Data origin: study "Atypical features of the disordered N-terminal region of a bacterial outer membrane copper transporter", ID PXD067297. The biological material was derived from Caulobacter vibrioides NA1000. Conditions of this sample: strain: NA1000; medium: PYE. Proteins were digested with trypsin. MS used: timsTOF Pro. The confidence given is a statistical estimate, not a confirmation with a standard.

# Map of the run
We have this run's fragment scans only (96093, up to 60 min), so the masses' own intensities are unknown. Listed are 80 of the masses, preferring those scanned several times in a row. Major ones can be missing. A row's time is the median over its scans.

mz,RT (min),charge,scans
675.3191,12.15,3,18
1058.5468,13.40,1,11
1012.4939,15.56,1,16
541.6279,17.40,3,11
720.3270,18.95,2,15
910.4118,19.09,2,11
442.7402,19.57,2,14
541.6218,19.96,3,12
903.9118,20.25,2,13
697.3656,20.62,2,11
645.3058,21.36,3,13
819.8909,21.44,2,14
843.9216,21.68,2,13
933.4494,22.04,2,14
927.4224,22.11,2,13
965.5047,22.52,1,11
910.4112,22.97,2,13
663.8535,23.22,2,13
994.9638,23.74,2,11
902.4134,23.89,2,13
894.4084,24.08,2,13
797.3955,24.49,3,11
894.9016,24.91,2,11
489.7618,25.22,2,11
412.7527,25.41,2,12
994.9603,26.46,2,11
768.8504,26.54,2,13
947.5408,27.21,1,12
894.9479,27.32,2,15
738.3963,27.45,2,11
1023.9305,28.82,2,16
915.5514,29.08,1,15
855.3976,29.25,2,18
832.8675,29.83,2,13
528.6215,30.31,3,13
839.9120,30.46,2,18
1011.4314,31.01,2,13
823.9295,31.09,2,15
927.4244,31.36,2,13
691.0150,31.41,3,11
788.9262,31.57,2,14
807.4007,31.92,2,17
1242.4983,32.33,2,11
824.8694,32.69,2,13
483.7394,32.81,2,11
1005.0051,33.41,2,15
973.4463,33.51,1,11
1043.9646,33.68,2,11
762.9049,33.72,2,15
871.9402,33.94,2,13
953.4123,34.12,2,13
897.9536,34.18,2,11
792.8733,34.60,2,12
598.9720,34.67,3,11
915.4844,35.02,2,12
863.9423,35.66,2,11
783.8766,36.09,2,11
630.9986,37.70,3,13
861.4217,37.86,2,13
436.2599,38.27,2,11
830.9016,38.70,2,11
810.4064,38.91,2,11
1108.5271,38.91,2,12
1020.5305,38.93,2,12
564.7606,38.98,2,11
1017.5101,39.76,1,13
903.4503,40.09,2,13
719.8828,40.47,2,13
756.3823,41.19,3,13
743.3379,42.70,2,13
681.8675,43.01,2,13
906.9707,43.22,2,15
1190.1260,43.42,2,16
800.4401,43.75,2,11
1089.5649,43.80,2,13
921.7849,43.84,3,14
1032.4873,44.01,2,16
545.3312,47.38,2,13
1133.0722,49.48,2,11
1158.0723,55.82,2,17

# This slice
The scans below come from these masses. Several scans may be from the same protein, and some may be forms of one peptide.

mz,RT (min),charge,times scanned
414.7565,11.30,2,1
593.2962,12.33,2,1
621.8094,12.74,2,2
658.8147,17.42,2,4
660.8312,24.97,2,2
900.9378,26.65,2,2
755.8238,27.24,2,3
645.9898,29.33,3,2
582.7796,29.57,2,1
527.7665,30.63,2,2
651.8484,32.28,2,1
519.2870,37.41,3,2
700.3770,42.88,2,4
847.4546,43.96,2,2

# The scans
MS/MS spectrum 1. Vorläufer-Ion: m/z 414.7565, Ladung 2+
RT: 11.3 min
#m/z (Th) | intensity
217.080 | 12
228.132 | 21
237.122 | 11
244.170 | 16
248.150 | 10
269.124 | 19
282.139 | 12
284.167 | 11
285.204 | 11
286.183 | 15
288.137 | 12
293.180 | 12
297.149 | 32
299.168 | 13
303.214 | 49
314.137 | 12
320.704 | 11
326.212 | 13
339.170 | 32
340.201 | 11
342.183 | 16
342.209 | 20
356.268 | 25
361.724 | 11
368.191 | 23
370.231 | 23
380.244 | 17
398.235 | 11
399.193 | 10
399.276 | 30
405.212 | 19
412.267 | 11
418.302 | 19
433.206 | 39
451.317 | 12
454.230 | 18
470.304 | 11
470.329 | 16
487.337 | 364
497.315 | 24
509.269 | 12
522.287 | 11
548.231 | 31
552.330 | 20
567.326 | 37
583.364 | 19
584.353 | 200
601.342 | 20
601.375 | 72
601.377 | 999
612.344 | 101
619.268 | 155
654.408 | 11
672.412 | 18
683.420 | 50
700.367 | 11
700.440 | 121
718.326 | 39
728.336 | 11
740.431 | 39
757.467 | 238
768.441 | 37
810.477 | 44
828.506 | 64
Peak assignments: 601.377 y5+, 487.337 y4+, 757.467 y7+, 584.353 y5-NH3+, 700.440 y6+, 828.506 precursor+, 683.420 y6-NH3+, 303.214 y2+, 740.431 y7-NH3+, 399.276 y3-NH3+, 228.132 b3+, 342.209 y6-NH3++, 342.183 b4+, 244.170 y4++, 286.183 y2-NH3+, 509.269 b6-NH3+, 470.304 y4-NH3+, 285.204 y2-H2O+
Best hit: AGVNALKR, 99%
Source protein: Isoprenyl transferase (uppS, Q9A707)

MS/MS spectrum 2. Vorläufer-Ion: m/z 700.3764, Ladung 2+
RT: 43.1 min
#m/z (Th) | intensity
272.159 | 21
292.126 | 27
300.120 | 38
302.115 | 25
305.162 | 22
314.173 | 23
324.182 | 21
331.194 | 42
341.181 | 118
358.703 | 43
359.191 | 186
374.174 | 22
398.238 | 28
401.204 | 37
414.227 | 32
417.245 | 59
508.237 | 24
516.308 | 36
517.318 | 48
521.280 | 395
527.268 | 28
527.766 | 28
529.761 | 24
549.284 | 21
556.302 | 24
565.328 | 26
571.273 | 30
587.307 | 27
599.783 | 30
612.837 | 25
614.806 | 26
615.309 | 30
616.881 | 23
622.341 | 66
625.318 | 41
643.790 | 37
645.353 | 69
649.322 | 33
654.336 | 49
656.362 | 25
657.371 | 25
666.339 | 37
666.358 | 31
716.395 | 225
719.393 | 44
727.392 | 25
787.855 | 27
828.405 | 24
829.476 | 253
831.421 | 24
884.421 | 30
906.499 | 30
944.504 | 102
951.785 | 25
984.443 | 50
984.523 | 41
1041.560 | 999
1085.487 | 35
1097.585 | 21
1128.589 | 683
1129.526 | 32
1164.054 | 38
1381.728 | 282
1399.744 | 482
Peak assignments: 1041.560 y9+, 1128.589 y10+, 1399.744 precursor+, 521.280 y9++, 829.476 y7+, 716.395 y6+, 359.191 b4+, 341.181 b4-H2O+, 944.504 y8+, 645.353 y5+, 417.245 y3+, 358.703 y6++, 331.194 a4+, 625.318 internal-PDIAEV, 300.120 internal-SPD, 666.339 b7-H2O+, 516.308 y4+, 884.421 b9+, 571.273 b6+, 612.837 y11-NH3++, 314.173 internal-IAE, 272.159 b3+
Best hit: TGLSPDIAEVIER, 99%
Source protein: Isoprenyl transferase (uppS, Q9A707)

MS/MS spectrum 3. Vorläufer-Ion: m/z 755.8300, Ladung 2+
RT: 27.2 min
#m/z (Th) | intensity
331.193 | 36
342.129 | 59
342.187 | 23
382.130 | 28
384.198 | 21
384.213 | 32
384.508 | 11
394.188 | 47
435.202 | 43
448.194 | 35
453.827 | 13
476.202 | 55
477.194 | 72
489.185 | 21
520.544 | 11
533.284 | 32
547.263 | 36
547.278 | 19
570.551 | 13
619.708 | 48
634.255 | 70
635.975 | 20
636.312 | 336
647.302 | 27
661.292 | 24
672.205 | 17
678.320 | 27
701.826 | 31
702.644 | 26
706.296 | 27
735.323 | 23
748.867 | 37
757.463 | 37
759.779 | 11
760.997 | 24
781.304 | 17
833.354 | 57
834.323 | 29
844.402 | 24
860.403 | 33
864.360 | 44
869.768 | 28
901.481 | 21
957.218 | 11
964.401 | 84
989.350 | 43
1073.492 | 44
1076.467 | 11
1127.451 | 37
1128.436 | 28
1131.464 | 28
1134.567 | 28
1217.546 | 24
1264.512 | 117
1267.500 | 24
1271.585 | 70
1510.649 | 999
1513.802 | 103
Peak assignments: 1510.649 precursor+, 1264.512 y10+, 964.401 y8+, 833.354 y7+, 864.360 b7+, 435.202 y3+, 1127.451 y9+, 547.263 b4+, 678.320 b5+, 706.296 y11++, 735.323 b6+, 384.198 b3+, 1076.467 b9+
Best hit: VFHYMGEPDEMR, 99%
Source protein: 4-deoxy-L-threo-5-hexosulose-uronate ketol-isomerase (kduI, B8H5V5)

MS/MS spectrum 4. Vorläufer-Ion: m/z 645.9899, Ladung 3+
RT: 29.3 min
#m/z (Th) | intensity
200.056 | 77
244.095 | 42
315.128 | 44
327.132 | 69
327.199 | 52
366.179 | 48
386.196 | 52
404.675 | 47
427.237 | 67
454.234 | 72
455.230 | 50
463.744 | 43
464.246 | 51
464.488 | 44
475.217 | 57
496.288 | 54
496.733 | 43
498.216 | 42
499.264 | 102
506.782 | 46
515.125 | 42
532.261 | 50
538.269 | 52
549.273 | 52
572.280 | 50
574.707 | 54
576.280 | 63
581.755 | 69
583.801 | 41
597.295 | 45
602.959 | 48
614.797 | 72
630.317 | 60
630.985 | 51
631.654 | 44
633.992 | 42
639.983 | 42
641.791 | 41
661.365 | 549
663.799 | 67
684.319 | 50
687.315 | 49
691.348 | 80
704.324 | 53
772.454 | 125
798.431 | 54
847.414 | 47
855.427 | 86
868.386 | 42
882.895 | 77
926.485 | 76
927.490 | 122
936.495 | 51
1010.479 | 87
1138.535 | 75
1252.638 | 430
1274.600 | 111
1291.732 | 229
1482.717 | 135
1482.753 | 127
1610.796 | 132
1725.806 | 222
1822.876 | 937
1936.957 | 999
Peak assignments: 1822.876 y17+, 661.365 y5+, 1252.638 y12+, 1725.806 y16+, 1482.717 y14+, 1610.796 y15+, 499.264 y9++, 1010.479 b10+, 691.348 y13++, 926.485 y8+, 1138.535 b12+, 454.234 b4+, 798.431 y6+, 455.230 y8-NH3++, 684.319 b6+, 463.744 y8++, 639.983 precursor-H2O+++
Best hit: LPDQTEPASAAGHPFLER, 99%
Source protein: 4-deoxy-L-threo-5-hexosulose-uronate ketol-isomerase (kduI, B8H5V5)

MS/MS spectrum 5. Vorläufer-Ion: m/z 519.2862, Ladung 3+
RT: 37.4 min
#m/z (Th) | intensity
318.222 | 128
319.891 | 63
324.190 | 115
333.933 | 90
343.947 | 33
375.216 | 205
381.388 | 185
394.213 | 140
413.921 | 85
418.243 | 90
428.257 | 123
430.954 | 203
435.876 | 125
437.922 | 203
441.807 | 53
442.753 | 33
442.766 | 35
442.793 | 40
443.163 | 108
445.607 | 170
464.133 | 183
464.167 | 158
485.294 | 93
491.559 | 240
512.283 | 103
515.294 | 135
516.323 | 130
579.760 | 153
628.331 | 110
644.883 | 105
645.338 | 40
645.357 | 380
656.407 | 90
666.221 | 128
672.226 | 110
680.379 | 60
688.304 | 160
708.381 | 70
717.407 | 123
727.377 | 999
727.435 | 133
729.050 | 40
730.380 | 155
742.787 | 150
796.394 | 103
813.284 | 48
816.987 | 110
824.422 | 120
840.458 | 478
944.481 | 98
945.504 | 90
Relative to scan 2, this peptide measures about 156.10 Da heavier. Recurring here: scan 2's y5+. Moved by the same mass: that scan's b3+ to 428.257 (b4+ here), b4+ to 515.294 (b5+ here), b6+ to 727.377 (b7+ here).
Peak assignments: 727.377 b7+, 840.458 b8+, 645.357 y5+, 515.294 b5+, 516.323 y4+, 428.257 b4+, 628.331 y5-NH3+, 512.283 y9-H2O++
Best hit: RTGLSPDIAEVIER, 90%
Source protein: Isoprenyl transferase (uppS, Q9A707)

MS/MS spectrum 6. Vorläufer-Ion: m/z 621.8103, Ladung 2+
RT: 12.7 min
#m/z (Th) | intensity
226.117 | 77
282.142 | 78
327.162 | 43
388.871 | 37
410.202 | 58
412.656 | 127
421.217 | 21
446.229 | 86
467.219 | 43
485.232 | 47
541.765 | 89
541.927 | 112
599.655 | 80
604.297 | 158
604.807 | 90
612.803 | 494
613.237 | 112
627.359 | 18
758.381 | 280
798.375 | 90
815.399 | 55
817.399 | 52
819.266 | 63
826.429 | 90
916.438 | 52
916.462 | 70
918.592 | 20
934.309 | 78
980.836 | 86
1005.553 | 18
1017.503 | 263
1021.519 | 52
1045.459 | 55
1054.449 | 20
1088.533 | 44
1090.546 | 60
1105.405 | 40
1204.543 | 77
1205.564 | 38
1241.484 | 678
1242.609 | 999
Peak assignments: 1242.609 precursor+, 612.803 precursor-H2O++, 758.381 y7+, 1017.503 y10+, 798.375 y8-NH3+, 226.117 b2+, 410.202 b4-H2O+, 815.399 y8+, 916.438 y9+, 485.232 b5+, 1088.533 y11+, 327.162 b3+, 467.219 b5-H2O+
Best hit: [Carbamidomethyl]-PATTGPQDVSGR, 35%
Source protein: Isoprenyl transferase (uppS, Q9A707), if the peptide is right

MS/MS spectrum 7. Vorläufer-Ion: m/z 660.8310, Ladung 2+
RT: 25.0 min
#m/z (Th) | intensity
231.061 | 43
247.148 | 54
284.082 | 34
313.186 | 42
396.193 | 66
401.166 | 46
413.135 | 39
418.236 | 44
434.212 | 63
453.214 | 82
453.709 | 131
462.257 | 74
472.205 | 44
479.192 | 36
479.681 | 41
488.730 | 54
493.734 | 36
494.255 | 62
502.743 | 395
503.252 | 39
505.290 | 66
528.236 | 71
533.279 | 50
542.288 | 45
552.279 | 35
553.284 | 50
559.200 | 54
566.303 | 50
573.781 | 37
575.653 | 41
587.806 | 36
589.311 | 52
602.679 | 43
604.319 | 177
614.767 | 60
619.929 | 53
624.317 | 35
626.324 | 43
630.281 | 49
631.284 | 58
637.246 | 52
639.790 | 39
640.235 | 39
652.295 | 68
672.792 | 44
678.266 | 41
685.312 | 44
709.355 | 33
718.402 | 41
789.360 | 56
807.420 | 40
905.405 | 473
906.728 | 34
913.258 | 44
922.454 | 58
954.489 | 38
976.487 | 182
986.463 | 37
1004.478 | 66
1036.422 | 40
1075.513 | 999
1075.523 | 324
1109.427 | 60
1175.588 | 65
Peak assignments: 1075.513 b11+, 905.405 b9+, 502.743 b10++, 976.487 a10+, 604.319 b6+, 453.214 b9++, 505.290 a5+, 1004.478 b10+, 434.212 b4+, 533.279 b5+, 401.166 internal-ADDV, 231.061 internal-DD, 986.463 b10-H2O+, 493.734 b10-H2O++, 587.806 b12++
Best hit: RYGGVAADDVAVAG, 99%
Source protein: Isoprenyl transferase (uppS, Q9A707)

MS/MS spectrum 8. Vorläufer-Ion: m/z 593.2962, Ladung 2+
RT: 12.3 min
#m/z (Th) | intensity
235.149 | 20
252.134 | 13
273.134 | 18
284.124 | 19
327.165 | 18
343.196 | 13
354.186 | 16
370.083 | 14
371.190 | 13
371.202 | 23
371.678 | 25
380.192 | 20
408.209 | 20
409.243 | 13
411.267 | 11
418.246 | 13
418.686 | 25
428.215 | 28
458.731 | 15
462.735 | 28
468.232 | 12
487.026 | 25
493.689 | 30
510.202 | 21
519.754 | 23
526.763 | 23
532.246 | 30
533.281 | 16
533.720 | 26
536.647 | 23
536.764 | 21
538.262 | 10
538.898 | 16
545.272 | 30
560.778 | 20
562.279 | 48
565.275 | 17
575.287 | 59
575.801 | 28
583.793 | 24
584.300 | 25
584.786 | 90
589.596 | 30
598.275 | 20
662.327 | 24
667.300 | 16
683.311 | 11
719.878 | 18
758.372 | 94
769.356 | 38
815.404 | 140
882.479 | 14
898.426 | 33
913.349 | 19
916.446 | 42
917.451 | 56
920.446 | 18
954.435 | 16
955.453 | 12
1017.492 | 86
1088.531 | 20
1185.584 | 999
Peak assignments: 1185.584 precursor+, 815.404 y8+, 758.372 y7+, 584.786 precursor-NH3++, 1017.492 y10+, 916.446 y9+, 898.426 y9-H2O+, 428.215 b5+, 584.300 precursor-H2O++, 408.209 y8++, 1088.531 y11+, 954.435 b10+, 458.731 y9++, 418.246 y4+, 252.134 b3-H2O+, 343.196 a4+, 371.190 b4+
Best hit: PATTGPQDVSGR, 99%
Source protein: Isoprenyl transferase (uppS, Q9A707)

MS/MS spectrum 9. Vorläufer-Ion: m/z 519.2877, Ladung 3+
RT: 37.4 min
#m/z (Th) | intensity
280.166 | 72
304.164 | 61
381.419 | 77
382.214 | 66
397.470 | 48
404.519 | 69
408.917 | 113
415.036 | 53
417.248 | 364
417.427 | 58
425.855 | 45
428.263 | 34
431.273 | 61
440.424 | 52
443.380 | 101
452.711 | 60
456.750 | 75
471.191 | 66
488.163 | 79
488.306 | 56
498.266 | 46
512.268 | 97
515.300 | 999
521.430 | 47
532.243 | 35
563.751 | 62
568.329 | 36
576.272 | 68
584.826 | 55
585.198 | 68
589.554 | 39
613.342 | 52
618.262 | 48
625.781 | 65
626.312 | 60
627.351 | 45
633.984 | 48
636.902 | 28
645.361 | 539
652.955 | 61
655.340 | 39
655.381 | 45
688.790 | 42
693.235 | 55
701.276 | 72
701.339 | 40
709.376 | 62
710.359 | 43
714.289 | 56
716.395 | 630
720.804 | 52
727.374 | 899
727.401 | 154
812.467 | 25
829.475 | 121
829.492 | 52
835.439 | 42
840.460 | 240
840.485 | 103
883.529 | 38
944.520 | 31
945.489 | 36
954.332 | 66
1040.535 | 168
The same precursor as scan 5 and at about the same time. Shared peaks include scan 5's b4+, b5+, b7+, b8+ and y5+.
Peak assignments: 515.300 b5+, 727.374 b7+, 716.395 y6+, 645.361 y5+, 417.248 y3+, 840.460 b8+, 1040.535 b10+, 829.475 y7+, 512.268 b10-NH3++, 709.376 b7-H2O+, 304.164 y2+, 498.266 b5-NH3+, 627.351 y5-H2O+, 710.359 b7-NH3+, 428.263 b4+, 944.520 y8+, 812.467 y7-NH3+
Best hit: RTGLSPDIAEVIER, 99%
Source protein: Isoprenyl transferase (uppS, Q9A707)

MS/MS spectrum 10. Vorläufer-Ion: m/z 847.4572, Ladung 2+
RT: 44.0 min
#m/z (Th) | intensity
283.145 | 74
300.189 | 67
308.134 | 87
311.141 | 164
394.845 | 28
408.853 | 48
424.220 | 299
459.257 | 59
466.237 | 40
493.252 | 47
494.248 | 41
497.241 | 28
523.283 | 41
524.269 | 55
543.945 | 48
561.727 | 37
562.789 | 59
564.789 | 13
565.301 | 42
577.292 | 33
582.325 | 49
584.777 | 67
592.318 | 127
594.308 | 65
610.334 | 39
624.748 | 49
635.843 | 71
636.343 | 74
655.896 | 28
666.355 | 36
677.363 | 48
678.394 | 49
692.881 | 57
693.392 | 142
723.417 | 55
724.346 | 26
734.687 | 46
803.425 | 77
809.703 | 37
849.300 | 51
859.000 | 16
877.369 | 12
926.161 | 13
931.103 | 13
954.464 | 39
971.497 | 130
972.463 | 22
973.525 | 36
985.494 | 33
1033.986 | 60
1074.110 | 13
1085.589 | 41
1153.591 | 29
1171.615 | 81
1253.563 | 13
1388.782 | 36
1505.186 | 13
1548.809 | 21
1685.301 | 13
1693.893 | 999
Peak assignments: 1693.893 precursor+, 424.220 b3+, 311.141 b2+, 971.497 y9+, 592.318 b5-H2O+, 1171.615 y11+, 283.145 a2+, 636.343 y12++ 13C, 635.843 y12++, 524.269 y4+, 723.417 b6+, 523.283 b4+, 610.334 b5+, 954.464 y9-NH3+, 666.355 y6+, 577.292 y5-H2O+, 1153.591 y11-H2O+
Best hit: FYLVSLPAHAAFETK, 90%
Source protein: 4-deoxy-L-threo-5-hexosulose-uronate ketol-isomerase (kduI, B8H5V5)

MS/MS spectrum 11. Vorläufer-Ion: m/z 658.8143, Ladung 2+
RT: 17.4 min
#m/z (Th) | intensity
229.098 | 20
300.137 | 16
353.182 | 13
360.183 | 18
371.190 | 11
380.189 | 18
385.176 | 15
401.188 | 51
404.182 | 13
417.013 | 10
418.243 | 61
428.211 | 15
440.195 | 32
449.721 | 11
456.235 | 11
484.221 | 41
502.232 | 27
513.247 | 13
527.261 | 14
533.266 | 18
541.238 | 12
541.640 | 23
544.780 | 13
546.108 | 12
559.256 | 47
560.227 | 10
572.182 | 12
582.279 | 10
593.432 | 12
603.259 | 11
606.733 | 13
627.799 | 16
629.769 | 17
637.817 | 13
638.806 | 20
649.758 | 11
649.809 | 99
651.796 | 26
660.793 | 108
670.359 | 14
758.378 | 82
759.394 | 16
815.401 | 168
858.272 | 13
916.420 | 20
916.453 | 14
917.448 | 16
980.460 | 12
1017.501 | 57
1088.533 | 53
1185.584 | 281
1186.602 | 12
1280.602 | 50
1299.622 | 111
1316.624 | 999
Against scan 8, the neutral mass is about 131.04 Da heavier. Shared peaks include that scan's y4+, y7+, y8+, y9+, y10+ and y11+. Moved by the same mass: that scan's b4+ to 502.232 (b5+ here), b5+ to 559.256 (b6+ here).
Peak assignments: 1316.624 precursor+, 1185.584 y12+, 815.401 y8+, 649.809 precursor-H2O++, 758.378 y7+, 418.243 y4+, 1017.501 y10+, 1088.533 y11+, 401.188 b4+, 559.256 b6+, 484.221 b5-H2O+, 502.232 b5+, 229.098 b2+, 533.266 y5+, 300.137 b3+, 428.211 internal-PATTG, 916.453 y9+, 544.780 y11++, 541.238 b6-H2O+, 980.460 b10-H2O+, 371.190 internal-PATT, 449.721 y9-H2O++
Best hit: MPATTGPQDVSGR, 99%
Source protein: Isoprenyl transferase (uppS, Q9A707)

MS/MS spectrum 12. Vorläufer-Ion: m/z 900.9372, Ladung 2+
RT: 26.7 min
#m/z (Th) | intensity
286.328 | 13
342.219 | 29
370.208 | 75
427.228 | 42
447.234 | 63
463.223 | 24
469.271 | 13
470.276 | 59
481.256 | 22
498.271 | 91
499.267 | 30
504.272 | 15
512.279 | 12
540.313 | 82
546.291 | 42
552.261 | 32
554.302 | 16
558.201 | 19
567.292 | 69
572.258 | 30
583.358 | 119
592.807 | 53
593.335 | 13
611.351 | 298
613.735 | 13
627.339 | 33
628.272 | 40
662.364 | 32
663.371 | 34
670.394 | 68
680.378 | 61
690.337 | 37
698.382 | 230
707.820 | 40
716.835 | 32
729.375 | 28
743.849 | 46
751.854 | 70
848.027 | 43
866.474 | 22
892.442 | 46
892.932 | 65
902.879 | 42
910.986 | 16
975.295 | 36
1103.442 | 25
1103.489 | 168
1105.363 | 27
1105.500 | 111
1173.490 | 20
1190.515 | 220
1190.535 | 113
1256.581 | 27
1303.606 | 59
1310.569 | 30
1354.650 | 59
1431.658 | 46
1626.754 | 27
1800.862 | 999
Peak assignments: 1800.862 precursor+, 611.351 b8+, 698.382 b9+, 1190.515 y11+, 1103.489 y10+, 583.358 a8+, 498.271 b7+, 370.208 b5+, 751.854 y15++, 447.234 y4+, 680.378 b9-H2O+, 1303.606 y12+, 1354.650 b15+, 470.276 a7+, 1431.658 y14+, 427.228 b6+, 707.820 y14-NH3++, 1626.754 b18+, 866.474 b11+, 1173.490 y11-NH3+, 558.201 internal-PANC[Carbamidomethyl]D, 593.335 b8-H2O+
Best hit: AAGVAGALSPANC[Carbamidomethyl]DVSGQR, 99%
Source protein: TonB-dependent receptor (CCNA_00185, A0A0H3C662)

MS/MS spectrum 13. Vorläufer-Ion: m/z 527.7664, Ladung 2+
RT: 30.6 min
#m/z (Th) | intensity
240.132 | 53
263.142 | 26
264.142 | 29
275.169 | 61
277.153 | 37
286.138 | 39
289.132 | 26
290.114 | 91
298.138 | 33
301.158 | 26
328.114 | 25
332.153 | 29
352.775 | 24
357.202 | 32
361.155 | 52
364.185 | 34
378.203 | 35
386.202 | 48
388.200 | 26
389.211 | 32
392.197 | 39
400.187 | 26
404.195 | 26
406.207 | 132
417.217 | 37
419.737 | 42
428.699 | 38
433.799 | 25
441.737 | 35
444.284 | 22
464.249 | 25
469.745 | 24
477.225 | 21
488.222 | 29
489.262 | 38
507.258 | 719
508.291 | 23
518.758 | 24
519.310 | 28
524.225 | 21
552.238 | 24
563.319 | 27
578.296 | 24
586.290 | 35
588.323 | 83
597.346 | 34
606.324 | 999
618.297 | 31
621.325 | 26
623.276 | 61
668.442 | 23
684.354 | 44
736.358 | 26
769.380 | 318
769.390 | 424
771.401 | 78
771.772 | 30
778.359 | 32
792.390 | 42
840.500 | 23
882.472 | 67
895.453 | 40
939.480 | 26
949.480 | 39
Peak assignments: 606.324 y6+, 507.258 y5+, 769.390 y7+, 406.207 y4+, 290.114 internal-TMG, 588.323 y6-H2O+, 882.472 y8+, 275.169 y3+, 286.138 b3+, 277.153 internal-LY, 441.737 y8++, 364.185 internal-YVT, 939.480 y9+, 388.200 y4-H2O+, 518.758 precursor-H2O++
Best hit: DGLYVTMGAK, 99%
Source protein: 4-deoxy-L-threo-5-hexosulose-uronate ketol-isomerase (kduI, B8H5V5)

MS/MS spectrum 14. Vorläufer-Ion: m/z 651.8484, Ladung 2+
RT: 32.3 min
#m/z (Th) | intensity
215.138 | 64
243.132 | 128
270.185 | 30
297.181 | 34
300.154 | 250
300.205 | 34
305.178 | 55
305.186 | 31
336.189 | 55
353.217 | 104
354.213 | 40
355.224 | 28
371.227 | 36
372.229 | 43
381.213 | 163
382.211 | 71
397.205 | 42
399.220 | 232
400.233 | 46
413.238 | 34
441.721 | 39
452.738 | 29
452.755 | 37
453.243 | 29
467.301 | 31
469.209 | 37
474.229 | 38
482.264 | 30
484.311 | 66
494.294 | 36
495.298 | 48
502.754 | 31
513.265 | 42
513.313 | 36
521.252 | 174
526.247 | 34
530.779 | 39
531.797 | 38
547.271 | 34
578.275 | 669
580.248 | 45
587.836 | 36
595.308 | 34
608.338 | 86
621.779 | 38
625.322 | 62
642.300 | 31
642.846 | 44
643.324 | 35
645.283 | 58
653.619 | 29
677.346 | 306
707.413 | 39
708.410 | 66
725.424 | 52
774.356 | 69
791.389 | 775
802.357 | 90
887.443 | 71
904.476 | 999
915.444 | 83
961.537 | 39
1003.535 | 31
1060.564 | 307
Peak assignments: 904.476 y9+, 791.389 y8+, 578.275 y6+, 1060.564 y11+, 677.346 y7+, 300.154 b3+, 399.220 b4+, 521.252 y5+, 381.213 b4-H2O+, 243.132 b2+, 608.338 b6-H2O+, 887.443 y9-NH3+, 774.356 y8-NH3+, 215.138 a2+, 305.178 y3+, 725.424 b7+, 642.846 precursor-H2O++, 530.779 y11++, 707.413 b7-H2O+, 371.227 a4+, 494.294 b5-H2O+, 643.324 precursor-NH3++, 1003.535 y10+, 452.738 y9++, 453.243 y9++ 13C
Best hit: ELGVINVGDTTGK, 99%
Source protein: 4-deoxy-L-threo-5-hexosulose-uronate ketol-isomerase (kduI, B8H5V5)

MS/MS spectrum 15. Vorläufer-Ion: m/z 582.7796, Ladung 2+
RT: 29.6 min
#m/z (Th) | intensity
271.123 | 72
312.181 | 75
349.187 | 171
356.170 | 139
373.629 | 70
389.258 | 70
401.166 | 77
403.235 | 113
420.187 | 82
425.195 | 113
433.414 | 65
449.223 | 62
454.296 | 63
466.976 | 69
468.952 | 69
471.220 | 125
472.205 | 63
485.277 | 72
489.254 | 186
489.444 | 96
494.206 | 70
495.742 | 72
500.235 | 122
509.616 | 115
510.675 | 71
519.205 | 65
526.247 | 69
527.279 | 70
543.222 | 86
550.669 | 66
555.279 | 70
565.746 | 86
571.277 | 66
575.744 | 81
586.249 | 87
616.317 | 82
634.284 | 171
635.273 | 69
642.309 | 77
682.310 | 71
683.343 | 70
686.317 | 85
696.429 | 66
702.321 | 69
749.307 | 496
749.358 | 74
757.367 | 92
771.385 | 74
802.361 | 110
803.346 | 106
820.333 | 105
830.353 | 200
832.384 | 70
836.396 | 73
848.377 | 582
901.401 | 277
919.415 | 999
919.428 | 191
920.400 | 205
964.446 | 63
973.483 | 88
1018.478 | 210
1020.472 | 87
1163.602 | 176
Relative to scan 7, the neutral mass is about 156.10 Da lighter. Moved by the same mass: scan 7's b9+ to 749.307 (b8+ here), b10+ to 848.377 (b9+ here), b11+ to 919.415 (b10+ here).
Peak assignments: 919.415 b10+, 848.377 b9+, 749.307 b8+, 901.401 b10-H2O+, 1018.478 b11+, 830.353 b9-H2O+, 634.284 b7+, 401.166 internal-ADDV
Best hit: YGGVAADDVAVAG, 90%
Source protein: Isoprenyl transferase (uppS, Q9A707)

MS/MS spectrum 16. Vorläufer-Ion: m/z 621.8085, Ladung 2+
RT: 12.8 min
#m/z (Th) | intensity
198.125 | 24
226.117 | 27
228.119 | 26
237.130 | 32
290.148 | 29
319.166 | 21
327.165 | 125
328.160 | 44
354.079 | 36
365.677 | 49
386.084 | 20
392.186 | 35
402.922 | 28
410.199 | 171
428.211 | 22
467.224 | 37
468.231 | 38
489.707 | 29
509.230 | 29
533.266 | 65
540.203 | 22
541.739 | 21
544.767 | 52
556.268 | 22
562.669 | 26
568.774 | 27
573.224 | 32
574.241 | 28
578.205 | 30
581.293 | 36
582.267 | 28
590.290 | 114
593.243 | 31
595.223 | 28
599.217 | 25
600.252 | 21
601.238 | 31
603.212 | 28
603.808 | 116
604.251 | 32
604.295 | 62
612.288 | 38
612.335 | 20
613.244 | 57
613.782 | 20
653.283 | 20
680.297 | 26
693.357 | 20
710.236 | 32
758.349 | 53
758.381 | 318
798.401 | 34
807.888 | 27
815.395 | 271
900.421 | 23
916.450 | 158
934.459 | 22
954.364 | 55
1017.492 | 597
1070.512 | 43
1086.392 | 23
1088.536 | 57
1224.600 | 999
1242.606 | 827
Relative to scan 8, this peptide measures about 57.02 Da heavier. Shared peaks include scan 8's y7+, y8+, y9+, y10+ and y11+. Moved by the same mass: scan 8's b4+ to 428.211.
Peak assignments: 1242.606 precursor+, 1017.492 y10+, 758.381 y7+, 815.395 y8+, 410.199 b4-H2O+, 916.450 y9+, 327.165 b3+, 533.266 y5+, 1088.536 y11+, 544.767 y11++, 1070.512 y11-H2O+, 467.224 b5-H2O+, 226.117 b2+, 198.125 a2+, 428.211 b4+, 319.166 y3+
Best hit: [Carbamidomethyl]-PATTGPQDVSGR, 85%
Source protein: Isoprenyl transferase (uppS, Q9A707)

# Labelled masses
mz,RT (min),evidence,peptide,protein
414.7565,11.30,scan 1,AGVNALKR,uppS
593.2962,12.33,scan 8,PATTGPQDVSGR,uppS
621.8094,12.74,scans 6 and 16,[Carbamidomethyl]-PATTGPQDVSGR,uppS
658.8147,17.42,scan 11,MPATTGPQDVSGR,uppS
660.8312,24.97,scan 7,RYGGVAADDVAVAG,uppS
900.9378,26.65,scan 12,AAGVAGALSPANC[Carbamidomethyl]DVSGQR,TonB-dependent receptor (A0A0H3C662)
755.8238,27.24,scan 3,VFHYMGEPDEMR,kduI
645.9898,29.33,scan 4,LPDQTEPASAAGHPFLER,kduI
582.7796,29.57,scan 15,YGGVAADDVAVAG,uppS
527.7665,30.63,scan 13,DGLYVTMGAK,kduI
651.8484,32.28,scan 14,ELGVINVGDTTGK,kduI
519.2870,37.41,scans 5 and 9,RTGLSPDIAEVIER,uppS
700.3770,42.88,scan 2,TGLSPDIAEVIER,uppS
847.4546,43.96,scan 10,FYLVSLPAHAAFETK,kduI

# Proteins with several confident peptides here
- Scans 1, 2, 5, 7, 8, 9, 11, 15 and 16: 7 peptides of Isoprenyl transferase (uppS, Q9A707). These scans cover residues 1-13, 49-56, 117-130 and 246-259 of its 259 residues. Scan 6 may belong here too.
- Scans 3, 4, 10, 13 and 14: 5 peptides of 4-deoxy-L-threo-5-hexosulose-uronate ketol-isomerase (kduI, B8H5V5). These scans cover residues 60-77, 79-91, 105-114, 127-141 and 217-228 of its 279 residues.